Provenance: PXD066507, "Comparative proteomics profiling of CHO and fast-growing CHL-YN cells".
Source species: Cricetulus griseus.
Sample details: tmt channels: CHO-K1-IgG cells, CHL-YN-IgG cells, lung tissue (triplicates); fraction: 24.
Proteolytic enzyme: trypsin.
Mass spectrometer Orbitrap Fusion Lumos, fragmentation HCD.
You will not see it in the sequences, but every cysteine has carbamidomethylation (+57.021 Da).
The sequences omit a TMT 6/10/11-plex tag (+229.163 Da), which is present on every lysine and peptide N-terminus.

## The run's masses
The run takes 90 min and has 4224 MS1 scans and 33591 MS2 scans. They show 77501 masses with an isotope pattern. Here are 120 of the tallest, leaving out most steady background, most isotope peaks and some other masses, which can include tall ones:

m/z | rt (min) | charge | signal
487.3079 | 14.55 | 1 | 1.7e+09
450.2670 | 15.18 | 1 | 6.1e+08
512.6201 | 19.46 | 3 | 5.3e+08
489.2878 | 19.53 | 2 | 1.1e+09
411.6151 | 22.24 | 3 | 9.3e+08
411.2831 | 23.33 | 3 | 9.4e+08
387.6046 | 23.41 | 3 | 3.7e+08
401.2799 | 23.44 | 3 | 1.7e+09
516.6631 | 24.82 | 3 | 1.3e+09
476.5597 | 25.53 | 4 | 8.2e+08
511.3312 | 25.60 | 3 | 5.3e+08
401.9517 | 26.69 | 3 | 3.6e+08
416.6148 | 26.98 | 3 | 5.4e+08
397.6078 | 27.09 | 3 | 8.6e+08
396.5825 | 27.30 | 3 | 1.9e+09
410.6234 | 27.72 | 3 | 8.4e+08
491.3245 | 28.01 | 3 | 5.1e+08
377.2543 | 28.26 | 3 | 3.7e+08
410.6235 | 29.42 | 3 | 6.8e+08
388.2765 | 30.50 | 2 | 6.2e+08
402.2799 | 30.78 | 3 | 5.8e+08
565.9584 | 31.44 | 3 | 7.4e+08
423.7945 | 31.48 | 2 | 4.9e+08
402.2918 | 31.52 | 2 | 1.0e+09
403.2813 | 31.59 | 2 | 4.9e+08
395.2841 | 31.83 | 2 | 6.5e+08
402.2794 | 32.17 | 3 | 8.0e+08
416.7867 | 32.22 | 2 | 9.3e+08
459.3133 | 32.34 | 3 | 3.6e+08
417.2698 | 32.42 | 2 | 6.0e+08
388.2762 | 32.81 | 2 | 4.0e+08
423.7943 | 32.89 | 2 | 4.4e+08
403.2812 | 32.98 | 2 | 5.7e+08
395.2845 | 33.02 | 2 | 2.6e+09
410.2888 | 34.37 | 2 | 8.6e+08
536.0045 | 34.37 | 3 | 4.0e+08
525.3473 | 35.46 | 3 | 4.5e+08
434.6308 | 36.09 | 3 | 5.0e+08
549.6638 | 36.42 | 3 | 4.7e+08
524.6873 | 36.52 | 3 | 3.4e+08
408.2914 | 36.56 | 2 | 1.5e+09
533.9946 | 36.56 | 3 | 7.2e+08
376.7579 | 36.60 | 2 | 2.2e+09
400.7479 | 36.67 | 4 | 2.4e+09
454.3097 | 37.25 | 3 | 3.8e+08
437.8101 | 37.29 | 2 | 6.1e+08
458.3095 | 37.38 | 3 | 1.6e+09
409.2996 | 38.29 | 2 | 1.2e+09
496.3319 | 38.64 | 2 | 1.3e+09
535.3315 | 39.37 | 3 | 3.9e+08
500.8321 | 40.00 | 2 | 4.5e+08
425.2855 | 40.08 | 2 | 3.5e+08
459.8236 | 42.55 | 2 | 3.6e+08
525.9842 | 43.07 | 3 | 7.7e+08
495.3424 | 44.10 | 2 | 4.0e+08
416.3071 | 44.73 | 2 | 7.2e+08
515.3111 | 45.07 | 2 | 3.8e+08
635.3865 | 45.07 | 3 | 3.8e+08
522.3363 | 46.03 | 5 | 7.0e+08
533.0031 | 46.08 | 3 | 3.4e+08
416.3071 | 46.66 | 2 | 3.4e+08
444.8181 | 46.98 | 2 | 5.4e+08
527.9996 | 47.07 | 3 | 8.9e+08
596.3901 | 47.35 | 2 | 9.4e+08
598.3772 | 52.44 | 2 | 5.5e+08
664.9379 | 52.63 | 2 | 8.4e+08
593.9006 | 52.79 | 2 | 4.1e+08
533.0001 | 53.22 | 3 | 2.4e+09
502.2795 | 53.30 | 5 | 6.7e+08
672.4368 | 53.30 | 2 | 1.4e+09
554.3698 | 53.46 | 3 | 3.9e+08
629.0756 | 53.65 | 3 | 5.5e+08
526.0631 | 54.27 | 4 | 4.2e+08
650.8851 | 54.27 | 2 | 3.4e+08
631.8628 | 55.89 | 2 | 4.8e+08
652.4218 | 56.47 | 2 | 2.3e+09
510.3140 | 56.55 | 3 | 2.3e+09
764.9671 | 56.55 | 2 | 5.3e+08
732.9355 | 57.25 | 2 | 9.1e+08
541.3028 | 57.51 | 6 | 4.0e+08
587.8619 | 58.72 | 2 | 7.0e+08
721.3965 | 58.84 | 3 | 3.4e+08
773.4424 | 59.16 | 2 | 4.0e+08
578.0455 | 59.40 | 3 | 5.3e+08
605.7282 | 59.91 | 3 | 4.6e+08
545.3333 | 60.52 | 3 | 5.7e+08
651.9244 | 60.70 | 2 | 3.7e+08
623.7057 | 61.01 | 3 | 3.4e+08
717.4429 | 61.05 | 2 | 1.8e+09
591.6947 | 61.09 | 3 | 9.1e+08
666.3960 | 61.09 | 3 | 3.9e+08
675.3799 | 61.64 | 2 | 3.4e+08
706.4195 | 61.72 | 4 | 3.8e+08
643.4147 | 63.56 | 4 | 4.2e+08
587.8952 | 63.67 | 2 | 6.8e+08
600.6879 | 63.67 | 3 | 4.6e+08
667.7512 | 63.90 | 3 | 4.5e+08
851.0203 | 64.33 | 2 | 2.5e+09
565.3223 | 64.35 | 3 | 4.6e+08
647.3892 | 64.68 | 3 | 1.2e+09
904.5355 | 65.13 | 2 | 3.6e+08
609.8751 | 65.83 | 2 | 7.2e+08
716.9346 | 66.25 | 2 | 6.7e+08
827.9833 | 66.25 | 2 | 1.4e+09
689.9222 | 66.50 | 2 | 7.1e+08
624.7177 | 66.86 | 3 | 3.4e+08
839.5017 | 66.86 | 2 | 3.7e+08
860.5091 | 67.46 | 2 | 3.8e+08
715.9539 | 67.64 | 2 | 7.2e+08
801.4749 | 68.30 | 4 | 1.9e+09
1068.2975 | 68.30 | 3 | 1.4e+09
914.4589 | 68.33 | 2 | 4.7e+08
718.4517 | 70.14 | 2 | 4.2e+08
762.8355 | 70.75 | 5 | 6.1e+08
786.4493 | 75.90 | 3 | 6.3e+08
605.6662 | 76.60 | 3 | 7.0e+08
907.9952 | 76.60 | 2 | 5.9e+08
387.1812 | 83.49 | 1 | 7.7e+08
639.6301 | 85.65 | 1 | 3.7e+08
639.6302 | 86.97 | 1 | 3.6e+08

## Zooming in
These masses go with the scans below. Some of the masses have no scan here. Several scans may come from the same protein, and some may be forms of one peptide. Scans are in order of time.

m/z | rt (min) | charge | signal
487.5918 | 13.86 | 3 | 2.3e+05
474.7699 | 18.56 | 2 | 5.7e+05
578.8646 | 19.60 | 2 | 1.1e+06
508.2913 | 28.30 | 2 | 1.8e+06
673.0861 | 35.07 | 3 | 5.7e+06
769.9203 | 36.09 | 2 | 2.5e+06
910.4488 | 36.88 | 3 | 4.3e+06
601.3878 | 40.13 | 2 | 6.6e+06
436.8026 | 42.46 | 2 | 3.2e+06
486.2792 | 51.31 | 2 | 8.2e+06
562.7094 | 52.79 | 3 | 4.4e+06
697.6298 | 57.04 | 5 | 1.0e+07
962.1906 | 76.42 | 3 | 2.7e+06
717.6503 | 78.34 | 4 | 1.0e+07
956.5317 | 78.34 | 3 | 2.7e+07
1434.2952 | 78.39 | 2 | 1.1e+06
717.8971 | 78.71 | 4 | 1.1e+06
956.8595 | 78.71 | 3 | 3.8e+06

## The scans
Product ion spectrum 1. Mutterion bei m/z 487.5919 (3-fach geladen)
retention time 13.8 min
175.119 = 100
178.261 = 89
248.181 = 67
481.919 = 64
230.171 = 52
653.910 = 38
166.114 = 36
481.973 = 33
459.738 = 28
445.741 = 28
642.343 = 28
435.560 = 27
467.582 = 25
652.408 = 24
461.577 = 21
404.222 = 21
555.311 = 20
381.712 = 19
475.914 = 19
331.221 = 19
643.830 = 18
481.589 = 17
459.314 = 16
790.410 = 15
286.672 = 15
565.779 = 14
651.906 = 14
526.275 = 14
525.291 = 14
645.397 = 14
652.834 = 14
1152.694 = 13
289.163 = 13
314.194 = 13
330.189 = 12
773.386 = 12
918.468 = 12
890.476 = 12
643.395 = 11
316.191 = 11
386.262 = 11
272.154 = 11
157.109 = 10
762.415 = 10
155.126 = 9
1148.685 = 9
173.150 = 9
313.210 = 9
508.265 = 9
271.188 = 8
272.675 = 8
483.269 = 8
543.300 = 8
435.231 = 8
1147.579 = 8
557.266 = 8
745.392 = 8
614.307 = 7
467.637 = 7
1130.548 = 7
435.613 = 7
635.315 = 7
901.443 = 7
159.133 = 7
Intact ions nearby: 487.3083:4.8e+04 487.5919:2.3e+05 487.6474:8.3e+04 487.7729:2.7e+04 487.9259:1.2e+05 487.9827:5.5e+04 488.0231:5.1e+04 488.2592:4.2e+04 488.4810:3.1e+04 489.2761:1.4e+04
Interpretation: RGESMQPN(deam)RR
Match probability: 0.99
Protein: Eukaryotic translation initiation factor 3 subunit G (Eif3g, G3H6E1)
Fragment assignments:
175.119,y1
331.221,y2
166.114,y2^2
543.300,y4
272.154,y4^2
286.672,b3^2
330.189,b4^2
790.410,b5
918.468,b6
459.738,b6^2
508.265,b7^2
1130.548,b8
565.779,b8^2
643.830,b9^2
157.109,y1-18
313.210,y2-18
314.194,y2-17
525.291,y4-18
526.275,y4-17
555.311,b3-17
642.343,b4-17
773.386,b5-17
901.443,b6-17
557.266,b8-17^2
635.315,b9-17^2
762.415,a5
890.476,a6
481.589,p-18^3
481.919,p-17^3
230.171,tag ion

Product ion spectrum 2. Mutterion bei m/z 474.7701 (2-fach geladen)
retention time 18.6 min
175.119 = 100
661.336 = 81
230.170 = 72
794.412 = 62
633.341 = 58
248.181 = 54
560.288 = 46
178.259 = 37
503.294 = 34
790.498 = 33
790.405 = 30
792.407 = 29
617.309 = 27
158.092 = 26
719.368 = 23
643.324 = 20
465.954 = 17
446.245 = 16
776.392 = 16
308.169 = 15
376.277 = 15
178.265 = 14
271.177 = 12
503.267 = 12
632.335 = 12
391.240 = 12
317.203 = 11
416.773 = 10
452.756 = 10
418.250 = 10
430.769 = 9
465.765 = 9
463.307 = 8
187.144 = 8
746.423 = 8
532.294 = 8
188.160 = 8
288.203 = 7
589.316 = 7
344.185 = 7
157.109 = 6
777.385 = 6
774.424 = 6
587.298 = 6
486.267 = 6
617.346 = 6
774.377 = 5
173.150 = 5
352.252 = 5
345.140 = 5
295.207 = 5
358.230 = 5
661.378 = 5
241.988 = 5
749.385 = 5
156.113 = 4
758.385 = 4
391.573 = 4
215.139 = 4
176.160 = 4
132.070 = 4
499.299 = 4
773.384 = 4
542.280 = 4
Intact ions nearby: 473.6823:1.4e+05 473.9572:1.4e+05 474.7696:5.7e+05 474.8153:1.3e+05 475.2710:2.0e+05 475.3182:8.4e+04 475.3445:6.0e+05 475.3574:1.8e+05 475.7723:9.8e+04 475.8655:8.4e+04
Interpretation: SEGGTIR
Match probability: 0.99
Protein: La-related protein 1B isoform X1 (Larp1b, A0A9J7J8Z1)
Fragment assignments:
175.119,y1
288.203,y2
503.294,y5
632.335,y6
317.203,b1
446.245,b2
503.267,b3
560.288,b4
661.336,b5
774.424,b6
157.109,y1-18
158.092,y1-17
271.177,y2-17
486.267,y5-17
542.280,b4-18
643.324,b5-18
418.250,a2
532.294,a4
633.341,a5
746.423,a6
465.765,p-18^2
345.140,internal-EGGT
230.170,tag ion

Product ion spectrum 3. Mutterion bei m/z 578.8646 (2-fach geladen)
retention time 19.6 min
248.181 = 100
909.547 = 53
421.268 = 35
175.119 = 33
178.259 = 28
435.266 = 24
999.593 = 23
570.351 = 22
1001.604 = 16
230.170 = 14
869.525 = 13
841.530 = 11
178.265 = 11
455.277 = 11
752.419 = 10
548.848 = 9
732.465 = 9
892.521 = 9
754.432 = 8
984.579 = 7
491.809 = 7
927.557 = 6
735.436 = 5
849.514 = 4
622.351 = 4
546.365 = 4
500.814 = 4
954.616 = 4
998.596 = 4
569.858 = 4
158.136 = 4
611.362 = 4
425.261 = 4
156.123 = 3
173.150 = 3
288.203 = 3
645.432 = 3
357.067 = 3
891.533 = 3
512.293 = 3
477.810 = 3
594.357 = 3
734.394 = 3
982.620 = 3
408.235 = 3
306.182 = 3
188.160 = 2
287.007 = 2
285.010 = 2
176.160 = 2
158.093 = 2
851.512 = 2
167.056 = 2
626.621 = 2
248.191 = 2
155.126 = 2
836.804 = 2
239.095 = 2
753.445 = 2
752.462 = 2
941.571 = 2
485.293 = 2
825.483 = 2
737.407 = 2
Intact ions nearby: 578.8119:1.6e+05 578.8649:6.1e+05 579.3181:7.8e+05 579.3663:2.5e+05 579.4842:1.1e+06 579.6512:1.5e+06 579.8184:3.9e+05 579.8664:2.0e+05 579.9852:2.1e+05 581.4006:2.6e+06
Interpretation: no reliable match

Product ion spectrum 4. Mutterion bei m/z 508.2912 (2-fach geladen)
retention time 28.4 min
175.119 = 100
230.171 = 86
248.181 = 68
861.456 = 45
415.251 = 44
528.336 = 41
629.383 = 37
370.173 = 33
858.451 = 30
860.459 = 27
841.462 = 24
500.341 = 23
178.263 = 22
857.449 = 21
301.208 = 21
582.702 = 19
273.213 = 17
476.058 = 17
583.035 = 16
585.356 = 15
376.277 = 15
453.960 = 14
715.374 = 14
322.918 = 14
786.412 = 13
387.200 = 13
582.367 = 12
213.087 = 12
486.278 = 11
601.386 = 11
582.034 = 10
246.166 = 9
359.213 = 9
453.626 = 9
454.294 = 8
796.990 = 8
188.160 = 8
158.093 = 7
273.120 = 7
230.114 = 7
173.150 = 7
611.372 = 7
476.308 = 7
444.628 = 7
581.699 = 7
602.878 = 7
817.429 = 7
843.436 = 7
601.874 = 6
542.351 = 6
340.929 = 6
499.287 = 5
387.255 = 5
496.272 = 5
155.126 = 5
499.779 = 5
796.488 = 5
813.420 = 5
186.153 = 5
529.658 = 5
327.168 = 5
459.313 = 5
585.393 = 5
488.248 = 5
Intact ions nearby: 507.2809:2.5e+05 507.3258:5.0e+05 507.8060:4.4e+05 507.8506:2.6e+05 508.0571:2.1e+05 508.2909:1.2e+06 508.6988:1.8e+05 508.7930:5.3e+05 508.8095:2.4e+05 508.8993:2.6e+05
Interpretation: ANLTPDR
Match probability: 0.95
Protein: Zinc finger CCCH domain-containing protein 18 isoform X1 (Zc3h18, A0A9J7FTE6)
Fragment assignments:
175.119,y1
387.200,y3
488.248,y4
715.374,y6
301.208,b1
415.251,b2
528.336,b3
629.383,b4
841.462,b6
158.093,y1-17
273.120,y2-17
370.173,y3-17
611.372,b4-18
273.213,a1
387.255,a2
500.341,a3
601.386,a4
499.287,p-18^2
499.779,p-17^2
230.171,tag ion

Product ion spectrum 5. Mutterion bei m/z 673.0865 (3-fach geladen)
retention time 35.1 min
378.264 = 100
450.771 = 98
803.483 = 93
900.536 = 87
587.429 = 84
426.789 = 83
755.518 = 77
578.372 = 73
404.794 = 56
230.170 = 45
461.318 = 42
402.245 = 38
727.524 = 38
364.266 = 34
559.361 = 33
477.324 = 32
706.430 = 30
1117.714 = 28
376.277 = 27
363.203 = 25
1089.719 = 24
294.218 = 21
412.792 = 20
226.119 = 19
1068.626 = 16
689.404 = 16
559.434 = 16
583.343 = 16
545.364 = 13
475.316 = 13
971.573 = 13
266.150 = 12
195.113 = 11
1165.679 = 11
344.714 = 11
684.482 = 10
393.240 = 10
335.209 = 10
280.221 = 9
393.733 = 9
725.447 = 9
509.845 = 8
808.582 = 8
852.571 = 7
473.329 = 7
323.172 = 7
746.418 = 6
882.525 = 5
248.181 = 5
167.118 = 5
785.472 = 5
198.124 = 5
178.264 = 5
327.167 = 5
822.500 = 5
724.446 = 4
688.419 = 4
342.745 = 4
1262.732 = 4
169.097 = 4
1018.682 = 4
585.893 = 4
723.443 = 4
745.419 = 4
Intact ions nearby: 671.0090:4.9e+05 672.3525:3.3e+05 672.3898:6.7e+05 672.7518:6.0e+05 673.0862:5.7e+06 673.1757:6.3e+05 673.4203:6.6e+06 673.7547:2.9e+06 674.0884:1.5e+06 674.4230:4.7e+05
Interpretation: KPAPPPAPPQTTK
Match probability: 0.99
Protein: Zinc finger CCCH domain-containing protein 18 isoform X1 (Zc3h18, A0A9J7FTE6)
Fragment assignments:
376.277,y1
477.324,y2
578.372,y3
706.430,y4
803.483,y5
402.245,y5^2
900.536,y6
450.771,y6^2
971.573,y7
1068.626,y8
1165.679,y9
583.343,y9^2
1262.732,y10
587.429,b1
294.218,b1^2
684.482,b2
342.745,b2^2
755.518,b3
378.264,b3^2
852.571,b4
426.789,b4^2
475.316,b5^2
1117.714,b7
559.361,b7^2
688.419,y4-18
689.404,y4-17
344.714,y4-18^2
785.472,y5-18
393.240,y5-18^2
393.733,y5-17^2
882.525,y6-18
559.434,a1
727.524,a3
1089.719,a7
167.118,internal-PP-28
169.097,internal-PA
195.113,internal-PP
198.124,internal-PQ-28
226.119,internal-PQ
266.150,internal-PAP
323.172,internal-PPQ
327.167,internal-PQT
363.203,internal-PAPP
230.170,tag ion

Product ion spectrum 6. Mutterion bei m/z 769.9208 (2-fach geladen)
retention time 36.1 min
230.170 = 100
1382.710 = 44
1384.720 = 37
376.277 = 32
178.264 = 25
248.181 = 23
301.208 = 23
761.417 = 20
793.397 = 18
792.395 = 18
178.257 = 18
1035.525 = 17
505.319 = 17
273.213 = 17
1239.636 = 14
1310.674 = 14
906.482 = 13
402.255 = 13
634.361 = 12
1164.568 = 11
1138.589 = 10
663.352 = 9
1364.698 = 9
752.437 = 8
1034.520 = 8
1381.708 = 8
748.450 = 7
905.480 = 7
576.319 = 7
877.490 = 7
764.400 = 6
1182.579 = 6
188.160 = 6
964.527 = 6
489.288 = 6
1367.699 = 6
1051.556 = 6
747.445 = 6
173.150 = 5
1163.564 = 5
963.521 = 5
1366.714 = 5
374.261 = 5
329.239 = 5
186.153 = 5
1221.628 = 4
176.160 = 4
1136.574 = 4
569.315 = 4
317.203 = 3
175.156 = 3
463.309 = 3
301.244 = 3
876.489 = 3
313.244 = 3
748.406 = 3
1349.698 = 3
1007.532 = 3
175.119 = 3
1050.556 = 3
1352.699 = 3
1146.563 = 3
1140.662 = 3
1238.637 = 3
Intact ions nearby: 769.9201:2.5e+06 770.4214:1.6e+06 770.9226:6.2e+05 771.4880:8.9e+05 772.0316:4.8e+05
Interpretation: ATSSSELEEK
Match probability: 0.99
Protein: Rho GTPase-activating protein 29 (Arhgap29, A0A8C2LFZ5)
Fragment assignments:
376.277,y1
505.319,y2
634.361,y3
747.445,y4
876.489,y5
963.521,y6
1050.556,y7
1238.637,y9
301.208,b1
402.255,b2
489.288,b3
576.319,b4
663.352,b5
792.395,b6
905.480,b7
1034.520,b8
1163.564,b9
273.213,a1
374.261,a2
764.400,a6
877.490,a7
230.170,tag ion
793.397,b6+i

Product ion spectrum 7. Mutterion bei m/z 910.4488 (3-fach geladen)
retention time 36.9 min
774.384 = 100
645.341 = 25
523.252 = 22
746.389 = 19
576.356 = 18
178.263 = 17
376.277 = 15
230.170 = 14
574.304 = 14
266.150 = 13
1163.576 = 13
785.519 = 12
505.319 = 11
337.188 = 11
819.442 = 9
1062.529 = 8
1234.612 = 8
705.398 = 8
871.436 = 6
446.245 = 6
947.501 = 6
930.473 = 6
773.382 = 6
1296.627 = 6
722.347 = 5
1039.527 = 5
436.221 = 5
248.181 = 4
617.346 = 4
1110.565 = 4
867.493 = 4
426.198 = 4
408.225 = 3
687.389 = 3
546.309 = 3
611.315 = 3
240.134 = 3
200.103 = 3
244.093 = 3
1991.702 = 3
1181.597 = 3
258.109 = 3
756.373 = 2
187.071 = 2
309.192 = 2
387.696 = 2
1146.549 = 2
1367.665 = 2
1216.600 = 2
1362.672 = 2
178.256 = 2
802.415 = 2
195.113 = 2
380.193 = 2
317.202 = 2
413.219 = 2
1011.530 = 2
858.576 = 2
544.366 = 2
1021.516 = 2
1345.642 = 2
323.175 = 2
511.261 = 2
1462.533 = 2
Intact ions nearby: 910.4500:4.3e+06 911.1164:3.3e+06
Interpretation: SEQAEPPAAADAQATDQNEAEK
Match probability: 0.99
Protein: Na(+)/H(+) exchange regulatory cofactor NHE-RF (Slc9a3r1, G3GTH2)
Fragment assignments:
376.277,y1
505.319,y2
576.356,y3
705.398,y4
819.442,y5
947.501,y6
1062.529,y7
1163.576,y8
1234.612,y9
1362.672,y10
317.202,b1
446.245,b2
574.304,b3
645.341,b4
774.384,b5
871.436,b6
1039.527,b8
1110.565,b9
1181.597,b10
1296.627,b11
1367.665,b12
687.389,y4-18
802.415,y5-17
930.473,y6-17
523.252,y7-17^2
1146.549,y8-17
1216.600,y9-18
1345.642,y10-17
756.373,b5-18
1021.516,b8-18
546.309,a3
617.346,a4
746.389,a5
1011.530,a8
187.071,internal-AD
195.113,internal-PP
200.103,internal-QA
240.134,internal-PAA
244.093,internal-DQ
258.109,internal-EQ
266.150,internal-PPA
337.188,internal-PPAA
408.225,internal-PPAAA
426.198,internal-QAEP
230.170,tag ion

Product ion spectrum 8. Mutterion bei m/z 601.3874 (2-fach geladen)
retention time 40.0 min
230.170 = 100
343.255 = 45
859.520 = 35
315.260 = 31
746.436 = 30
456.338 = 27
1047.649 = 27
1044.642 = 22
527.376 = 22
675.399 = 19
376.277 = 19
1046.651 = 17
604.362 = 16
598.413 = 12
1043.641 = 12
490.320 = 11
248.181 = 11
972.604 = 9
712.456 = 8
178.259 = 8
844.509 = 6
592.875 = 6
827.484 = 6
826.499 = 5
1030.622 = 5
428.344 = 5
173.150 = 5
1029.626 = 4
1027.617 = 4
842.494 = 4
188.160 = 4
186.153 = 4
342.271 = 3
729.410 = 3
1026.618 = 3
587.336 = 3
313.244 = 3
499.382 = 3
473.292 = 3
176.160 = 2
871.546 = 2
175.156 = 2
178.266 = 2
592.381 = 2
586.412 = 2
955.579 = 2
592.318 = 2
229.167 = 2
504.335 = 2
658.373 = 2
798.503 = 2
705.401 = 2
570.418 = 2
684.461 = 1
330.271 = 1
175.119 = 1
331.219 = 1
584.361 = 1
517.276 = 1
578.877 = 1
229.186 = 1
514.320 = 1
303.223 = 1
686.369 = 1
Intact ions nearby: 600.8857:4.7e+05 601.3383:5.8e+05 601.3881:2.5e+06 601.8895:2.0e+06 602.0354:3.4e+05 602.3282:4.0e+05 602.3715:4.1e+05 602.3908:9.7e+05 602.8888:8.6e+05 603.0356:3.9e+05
Interpretation: IIAANNK
Match probability: 0.99
Protein: Inositol-1-monophosphatase (Impa1, A0A8C2N6V6)
Fragment assignments:
376.277,y1
490.320,y2
604.362,y3
675.399,y4
746.436,y5
859.520,y6
343.255,b1
456.338,b2
527.376,b3
598.413,b4
712.456,b5
826.499,b6
473.292,y2-17
587.336,y3-17
658.373,y4-17
729.410,y5-17
842.494,y6-17
315.260,a1
428.344,a2
499.382,a3
570.418,a4
684.461,a5
798.503,a6
592.381,p-18^2
592.875,p-17^2
230.170,tag ion

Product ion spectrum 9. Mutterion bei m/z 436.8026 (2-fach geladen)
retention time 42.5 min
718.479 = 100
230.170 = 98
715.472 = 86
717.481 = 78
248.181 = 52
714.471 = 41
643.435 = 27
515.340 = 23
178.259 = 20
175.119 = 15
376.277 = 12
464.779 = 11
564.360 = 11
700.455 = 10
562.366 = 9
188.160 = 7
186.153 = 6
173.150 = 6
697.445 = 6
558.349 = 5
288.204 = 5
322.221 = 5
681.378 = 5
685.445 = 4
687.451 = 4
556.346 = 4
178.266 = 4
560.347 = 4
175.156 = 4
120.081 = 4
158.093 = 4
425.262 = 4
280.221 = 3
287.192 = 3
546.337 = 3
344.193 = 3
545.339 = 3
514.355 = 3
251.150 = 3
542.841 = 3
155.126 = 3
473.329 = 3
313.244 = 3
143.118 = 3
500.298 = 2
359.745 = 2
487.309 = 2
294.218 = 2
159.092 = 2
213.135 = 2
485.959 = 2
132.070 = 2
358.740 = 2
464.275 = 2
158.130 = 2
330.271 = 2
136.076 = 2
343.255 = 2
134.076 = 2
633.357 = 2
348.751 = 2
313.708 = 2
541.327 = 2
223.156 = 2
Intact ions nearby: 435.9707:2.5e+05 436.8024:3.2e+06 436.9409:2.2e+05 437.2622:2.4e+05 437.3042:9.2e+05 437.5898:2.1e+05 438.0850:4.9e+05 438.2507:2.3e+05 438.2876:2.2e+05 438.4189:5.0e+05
Interpretation: no confident match

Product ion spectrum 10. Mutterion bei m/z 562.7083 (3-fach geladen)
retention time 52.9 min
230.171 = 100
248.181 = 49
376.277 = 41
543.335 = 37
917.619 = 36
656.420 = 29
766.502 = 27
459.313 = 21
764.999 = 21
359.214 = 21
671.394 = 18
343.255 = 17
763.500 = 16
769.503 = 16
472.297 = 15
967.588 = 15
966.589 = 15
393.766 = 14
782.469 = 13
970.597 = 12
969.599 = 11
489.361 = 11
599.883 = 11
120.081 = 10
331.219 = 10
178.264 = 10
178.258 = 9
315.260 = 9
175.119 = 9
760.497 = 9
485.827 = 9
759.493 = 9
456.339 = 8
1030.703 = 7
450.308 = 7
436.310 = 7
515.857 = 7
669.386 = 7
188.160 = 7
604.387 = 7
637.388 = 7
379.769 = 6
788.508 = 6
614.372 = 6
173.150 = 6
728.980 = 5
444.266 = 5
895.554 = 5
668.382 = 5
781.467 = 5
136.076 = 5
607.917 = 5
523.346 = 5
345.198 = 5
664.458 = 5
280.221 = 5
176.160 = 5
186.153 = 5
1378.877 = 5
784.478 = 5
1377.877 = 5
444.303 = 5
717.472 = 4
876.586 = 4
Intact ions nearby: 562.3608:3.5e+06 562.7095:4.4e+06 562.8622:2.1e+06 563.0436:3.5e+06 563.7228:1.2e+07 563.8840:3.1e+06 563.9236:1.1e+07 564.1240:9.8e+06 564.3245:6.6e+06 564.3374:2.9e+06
Interpretation: EIAIIPSKK
Match probability: 0.98
Protein: Small ribosomal subunit protein eS17 (RPS17, P63274)
Fragment assignments:
376.277,y1
917.619,y4
459.313,y4^2
1030.703,y5
515.857,y5^2
607.917,y7^2
664.458,y8^2
359.214,b1
472.297,b2
543.335,b3
656.420,b4
769.503,b5
450.308,y4-18^2
331.219,a1
444.303,a2
230.171,tag ion

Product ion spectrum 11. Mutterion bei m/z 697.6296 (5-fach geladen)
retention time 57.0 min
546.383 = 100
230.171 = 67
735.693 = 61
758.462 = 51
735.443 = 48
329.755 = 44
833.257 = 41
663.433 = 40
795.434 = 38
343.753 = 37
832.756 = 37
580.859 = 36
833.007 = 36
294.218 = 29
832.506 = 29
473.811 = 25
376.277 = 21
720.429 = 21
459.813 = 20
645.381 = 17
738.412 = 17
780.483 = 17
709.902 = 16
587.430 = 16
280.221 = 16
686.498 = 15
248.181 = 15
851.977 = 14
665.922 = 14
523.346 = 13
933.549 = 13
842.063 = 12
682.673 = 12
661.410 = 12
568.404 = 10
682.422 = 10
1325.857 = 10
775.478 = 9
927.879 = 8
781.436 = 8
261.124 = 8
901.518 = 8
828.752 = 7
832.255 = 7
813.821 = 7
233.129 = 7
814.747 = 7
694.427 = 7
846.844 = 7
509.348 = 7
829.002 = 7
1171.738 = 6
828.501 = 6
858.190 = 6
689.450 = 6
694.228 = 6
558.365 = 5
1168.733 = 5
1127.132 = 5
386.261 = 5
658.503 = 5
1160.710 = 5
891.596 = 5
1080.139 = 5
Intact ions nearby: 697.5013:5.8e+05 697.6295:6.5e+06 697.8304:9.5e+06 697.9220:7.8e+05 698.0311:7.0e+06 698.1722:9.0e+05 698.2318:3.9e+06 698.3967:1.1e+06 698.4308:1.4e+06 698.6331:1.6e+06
Interpretation: KVPYVDEEGNLVKPLKPN(deam)GIK
Match probability: 0.99
Protein: UDP-N-acetylhexosamine pyrophosphorylase-like protein 1 (I79_023952, G3IJB9)
Fragment assignments:
376.277,y1
546.383,y3
661.410,y4
758.462,y5
558.365,y6^2
1325.857,y8
663.433,y8^2
842.063,y9^2
891.596,y10^2
689.450,y13^3
775.478,y15^3
813.821,y16^3
846.844,y17^3
933.549,y19^3
587.430,b1
294.218,b1^2
686.498,b2
343.753,b2^2
473.811,b4^2
523.346,b5^2
1160.710,b6
580.859,b6^2
645.381,b7^2
709.902,b8^2
738.412,b9^2
795.434,b10^2
851.977,b11^2
901.518,b12^2
1080.139,b13^2
720.429,b13^3
658.503,a2
694.228,p-17^5
233.129,internal-PY-28
261.124,internal-PY
568.404,internal-KPL
780.483,internal-PLKPN(deam)
230.171,tag ion
694.427,p-17^5+i

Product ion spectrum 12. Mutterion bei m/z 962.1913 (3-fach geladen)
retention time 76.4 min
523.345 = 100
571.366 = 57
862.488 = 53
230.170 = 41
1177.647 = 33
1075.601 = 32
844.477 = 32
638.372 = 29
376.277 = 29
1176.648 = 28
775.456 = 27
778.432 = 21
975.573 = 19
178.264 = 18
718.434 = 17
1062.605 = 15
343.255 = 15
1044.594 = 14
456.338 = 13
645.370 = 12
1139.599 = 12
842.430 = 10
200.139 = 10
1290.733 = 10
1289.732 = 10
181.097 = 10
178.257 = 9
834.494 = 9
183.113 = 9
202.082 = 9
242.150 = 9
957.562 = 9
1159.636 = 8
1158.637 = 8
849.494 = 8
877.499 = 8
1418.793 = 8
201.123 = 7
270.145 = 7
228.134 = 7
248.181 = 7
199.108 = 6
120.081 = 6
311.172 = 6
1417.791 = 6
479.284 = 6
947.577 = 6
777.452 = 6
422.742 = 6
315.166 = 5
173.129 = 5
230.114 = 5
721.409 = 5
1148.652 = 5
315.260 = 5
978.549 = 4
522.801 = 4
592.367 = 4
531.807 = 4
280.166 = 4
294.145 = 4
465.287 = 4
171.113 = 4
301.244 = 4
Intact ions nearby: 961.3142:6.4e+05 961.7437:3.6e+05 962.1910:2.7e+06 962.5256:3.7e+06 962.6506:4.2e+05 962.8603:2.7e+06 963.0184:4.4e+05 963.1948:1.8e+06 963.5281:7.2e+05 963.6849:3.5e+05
Interpretation: LLDFGSLSNLQVTQPTVGM(ox)N(deam)FK
Match probability: 0.99
Protein: Small ribosomal subunit protein eS17 (RPS17, P63274)
Fragment assignments:
376.277,y1
523.345,y2
638.372,y3
842.430,y5
1139.599,y8
343.255,b1
456.338,b2
571.366,b3
718.434,b4
775.456,b5
862.488,b6
975.573,b7
1062.605,b8
1176.648,b9
1289.732,b10
1417.791,b11
721.409,y4-64
778.432,y5-64
877.499,y6-64
978.549,y7-64
1075.601,y8-64
844.477,b6-18
957.562,b7-18
1044.594,b8-18
1158.637,b9-18
315.260,a1
834.494,a6
947.577,a7
1148.652,a9
171.113,internal-PT-28
173.129,internal-SL-28
181.097,internal-PT-18
183.113,internal-SL-18
199.108,internal-PT
200.139,internal-NL-28
201.123,internal-SL
202.082,internal-SN
228.134,internal-NL
230.114,internal-TQ
242.150,internal-LQ
315.166,internal-LSN
120.081,F immonium
230.170,tag ion
1159.636,b9-18+i
1177.647,b9+i
1290.733,b10+i
1418.793,b11+i

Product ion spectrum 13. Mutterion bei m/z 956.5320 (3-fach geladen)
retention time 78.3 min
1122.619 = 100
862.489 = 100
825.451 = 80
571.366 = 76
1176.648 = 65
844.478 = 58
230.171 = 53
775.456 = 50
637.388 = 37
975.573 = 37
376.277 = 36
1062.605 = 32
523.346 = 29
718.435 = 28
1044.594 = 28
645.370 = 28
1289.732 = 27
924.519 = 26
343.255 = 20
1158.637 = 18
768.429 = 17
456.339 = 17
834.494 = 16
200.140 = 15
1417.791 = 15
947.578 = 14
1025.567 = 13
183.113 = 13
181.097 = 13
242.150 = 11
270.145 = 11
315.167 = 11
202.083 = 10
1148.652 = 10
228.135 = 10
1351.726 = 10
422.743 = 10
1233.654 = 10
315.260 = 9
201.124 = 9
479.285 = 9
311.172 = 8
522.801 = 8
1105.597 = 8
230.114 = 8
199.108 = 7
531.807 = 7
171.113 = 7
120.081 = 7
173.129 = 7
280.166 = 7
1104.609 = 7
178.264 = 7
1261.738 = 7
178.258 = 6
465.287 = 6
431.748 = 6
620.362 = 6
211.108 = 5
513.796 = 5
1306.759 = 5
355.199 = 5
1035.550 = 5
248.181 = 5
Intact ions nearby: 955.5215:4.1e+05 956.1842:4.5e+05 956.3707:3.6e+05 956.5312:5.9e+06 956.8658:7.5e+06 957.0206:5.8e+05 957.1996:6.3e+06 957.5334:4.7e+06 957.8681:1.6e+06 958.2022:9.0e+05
Against scan 12, the neutral mass is about 16.98 Da lighter. Recurring here: that scan's b6, b7, b8, b9, b10, b11, y1 and y2. Moved by the same mass: that scan's y5 to 825.451, y8 to 1122.619.
Interpretation: LLDFGSLSNLQVTQPTVGMNFK
Match probability: 0.99
Protein: Small ribosomal subunit protein eS17 (RPS17, P63274)
Fragment assignments:
376.277,y1
523.346,y2
637.388,y3
768.429,y4
825.451,y5
924.519,y6
1025.567,y7
1122.619,y8
1351.726,y10
343.255,b1
456.339,b2
571.366,b3
718.435,b4
775.456,b5
862.489,b6
975.573,b7
1062.605,b8
1176.648,b9
1289.732,b10
1417.791,b11
620.362,y3-17
1104.609,y8-18
1105.597,y8-17
1233.654,y9-17
844.478,b6-18
1044.594,b8-18
1158.637,b9-18
315.260,a1
834.494,a6
947.578,a7
1148.652,a9
1261.738,a10
171.113,internal-PT-28
173.129,internal-SL-28
181.097,internal-PT-18
183.113,internal-SL-18
199.108,internal-PT
200.140,internal-NL-28
201.124,internal-SL
202.083,internal-SN
228.135,internal-NL
230.114,internal-TQ
242.150,internal-LQ
315.167,internal-LSN
355.199,internal-PTVG
120.081,F immonium
230.171,tag ion

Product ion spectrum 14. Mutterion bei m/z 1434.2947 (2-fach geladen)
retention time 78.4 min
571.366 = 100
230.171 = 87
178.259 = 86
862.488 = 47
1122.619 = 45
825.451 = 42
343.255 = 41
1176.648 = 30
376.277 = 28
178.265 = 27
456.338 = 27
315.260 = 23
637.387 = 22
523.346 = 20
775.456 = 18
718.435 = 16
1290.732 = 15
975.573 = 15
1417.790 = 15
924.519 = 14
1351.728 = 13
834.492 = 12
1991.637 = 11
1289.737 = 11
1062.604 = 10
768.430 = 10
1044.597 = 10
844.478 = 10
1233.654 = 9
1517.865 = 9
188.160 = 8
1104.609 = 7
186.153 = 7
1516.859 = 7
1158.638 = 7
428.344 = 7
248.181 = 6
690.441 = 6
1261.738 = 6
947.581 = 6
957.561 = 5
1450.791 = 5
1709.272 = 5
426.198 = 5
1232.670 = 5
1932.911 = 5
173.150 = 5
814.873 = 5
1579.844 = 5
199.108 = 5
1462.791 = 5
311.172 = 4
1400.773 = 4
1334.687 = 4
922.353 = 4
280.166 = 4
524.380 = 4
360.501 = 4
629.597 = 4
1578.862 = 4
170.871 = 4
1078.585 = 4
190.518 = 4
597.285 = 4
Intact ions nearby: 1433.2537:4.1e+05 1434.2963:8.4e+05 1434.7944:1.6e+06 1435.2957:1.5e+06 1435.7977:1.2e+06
Same neutral mass as scan 13, at another charge and at about the same time. Recurring here: that scan's y1, y2, y3, y4, y5, y6, y8 and y10.
Interpretation: LLDFGSLSNLQVTQPTVGMNFK
Match probability: 0.99
Protein: Small ribosomal subunit protein eS17 (RPS17, P63274)
Fragment assignments:
376.277,y1
523.346,y2
637.387,y3
768.430,y4
825.451,y5
924.519,y6
1122.619,y8
1351.728,y10
1450.791,y11
1578.862,y12
343.255,b1
456.338,b2
571.366,b3
718.435,b4
775.456,b5
862.488,b6
975.573,b7
1062.604,b8
1176.648,b9
1289.737,b10
1417.790,b11
1516.859,b12
1104.609,y8-18
1232.670,y9-18
1233.654,y9-17
1334.687,y10-17
844.478,b6-18
957.561,b7-18
1044.597,b8-18
1158.638,b9-18
1400.773,b11-17
315.260,a1
428.344,a2
690.441,a4
834.492,a6
947.581,a7
1261.738,a10
199.108,internal-PT
230.171,tag ion
1290.732,b10+i
1517.865,b12+i

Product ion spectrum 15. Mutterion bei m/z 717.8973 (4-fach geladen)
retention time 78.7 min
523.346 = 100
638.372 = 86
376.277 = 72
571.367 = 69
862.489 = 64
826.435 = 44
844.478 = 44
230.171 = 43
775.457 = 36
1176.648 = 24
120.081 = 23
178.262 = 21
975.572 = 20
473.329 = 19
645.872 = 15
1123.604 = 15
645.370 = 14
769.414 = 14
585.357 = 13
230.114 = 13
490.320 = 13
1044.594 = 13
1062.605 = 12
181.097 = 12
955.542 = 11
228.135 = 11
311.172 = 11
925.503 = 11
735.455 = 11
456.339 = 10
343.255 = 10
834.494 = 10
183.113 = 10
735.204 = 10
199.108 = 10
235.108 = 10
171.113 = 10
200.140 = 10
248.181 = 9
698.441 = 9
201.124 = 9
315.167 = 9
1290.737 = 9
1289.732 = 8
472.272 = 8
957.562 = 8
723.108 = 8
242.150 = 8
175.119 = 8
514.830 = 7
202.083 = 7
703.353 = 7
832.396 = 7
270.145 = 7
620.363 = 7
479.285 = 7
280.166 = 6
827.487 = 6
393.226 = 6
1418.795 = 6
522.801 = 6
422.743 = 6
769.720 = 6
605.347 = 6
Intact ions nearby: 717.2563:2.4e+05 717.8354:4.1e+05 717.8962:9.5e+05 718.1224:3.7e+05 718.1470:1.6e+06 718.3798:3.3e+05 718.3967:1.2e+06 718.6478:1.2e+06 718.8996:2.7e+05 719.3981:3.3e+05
Relative to scan 14, the neutral mass is about 0.99 Da heavier. Recurring here: that scan's b5, b6, b7, b8, b9, b10, y1 and y2. Shifted by that mass: scan 14's y3 to 638.372, y4 to 769.414, y5 to 826.435, y6 to 925.503, y8 to 1123.604.
Interpretation: LLDFGSLSNLQVTQPTVGMN(deam)FK
Match probability: 0.99
Protein: Small ribosomal subunit protein eS17 (RPS17, P63274)
Fragment assignments:
376.277,y1
523.346,y2
638.372,y3
769.414,y4
826.435,y5
925.503,y6
1123.604,y8
343.255,b1
456.339,b2
571.367,b3
775.457,b5
862.489,b6
975.572,b7
1062.605,b8
1176.648,b9
1289.732,b10
620.363,y3-18
844.478,b6-18
957.562,b7-18
1044.594,b8-18
834.494,a6
171.113,internal-PT-28
181.097,internal-PT-18
183.113,internal-SL-18
199.108,internal-PT
200.140,internal-NL-28
201.124,internal-SL
202.083,internal-SN
228.135,internal-NL
230.114,internal-TQ
242.150,internal-LQ
315.167,internal-LSN
120.081,F immonium
230.171,tag ion
1290.737,b10+i

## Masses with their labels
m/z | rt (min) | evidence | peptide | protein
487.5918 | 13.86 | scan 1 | RGESMQPN(deam)RR | Eif3g
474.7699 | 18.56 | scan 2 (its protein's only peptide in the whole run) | SEGGTIR | Larp1b (rests on one peptide)
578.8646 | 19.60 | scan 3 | not assigned | -
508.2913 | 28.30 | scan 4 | ANLTPDR | Zc3h18
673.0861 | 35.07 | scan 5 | KPAPPPAPPQTTK | Zc3h18
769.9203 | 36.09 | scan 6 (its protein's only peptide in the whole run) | ATSSSELEEK | Arhgap29 (rests on one peptide)
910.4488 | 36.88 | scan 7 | SEQAEPPAAADAQATDQNEAEK | Slc9a3r1
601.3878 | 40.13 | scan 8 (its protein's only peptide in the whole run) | IIAANNK | Impa1 (rests on one peptide)
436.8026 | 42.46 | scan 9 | not assigned | -
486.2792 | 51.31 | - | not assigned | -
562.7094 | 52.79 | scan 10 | EIAIIPSKK | RPS17
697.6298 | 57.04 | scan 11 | KVPYVDEEGNLVKPLKPN(deam)GIK | UDP-N-acetylhexosamine pyrophosphorylase-like protein 1 (G3IJB9)
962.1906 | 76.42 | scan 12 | LLDFGSLSNLQVTQPTVGM(ox)N(deam)FK | RPS17
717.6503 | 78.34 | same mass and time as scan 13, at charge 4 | LLDFGSLSNLQVTQPTVGMNFK | RPS17
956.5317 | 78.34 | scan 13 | LLDFGSLSNLQVTQPTVGMNFK | RPS17
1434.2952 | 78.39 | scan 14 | LLDFGSLSNLQVTQPTVGMNFK | RPS17
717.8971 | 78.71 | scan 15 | LLDFGSLSNLQVTQPTVGMN(deam)FK | RPS17
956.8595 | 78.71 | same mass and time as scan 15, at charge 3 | LLDFGSLSNLQVTQPTVGMN(deam)FK | RPS17

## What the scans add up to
- Scans 4 and 5: 2 peptides of Zinc finger CCCH domain-containing protein 18 isoform X1 (Zc3h18, A0A9J7FTE6). These scans cover residues 725-737 and 934-940 of its 1038 residues.
- Scans 10, 12, 13, 14 and 15: 2 peptides of Small ribosomal subunit protein eS17 (RPS17, P63274). These scans cover residues 37-45 and 108-129 of its 135 residues.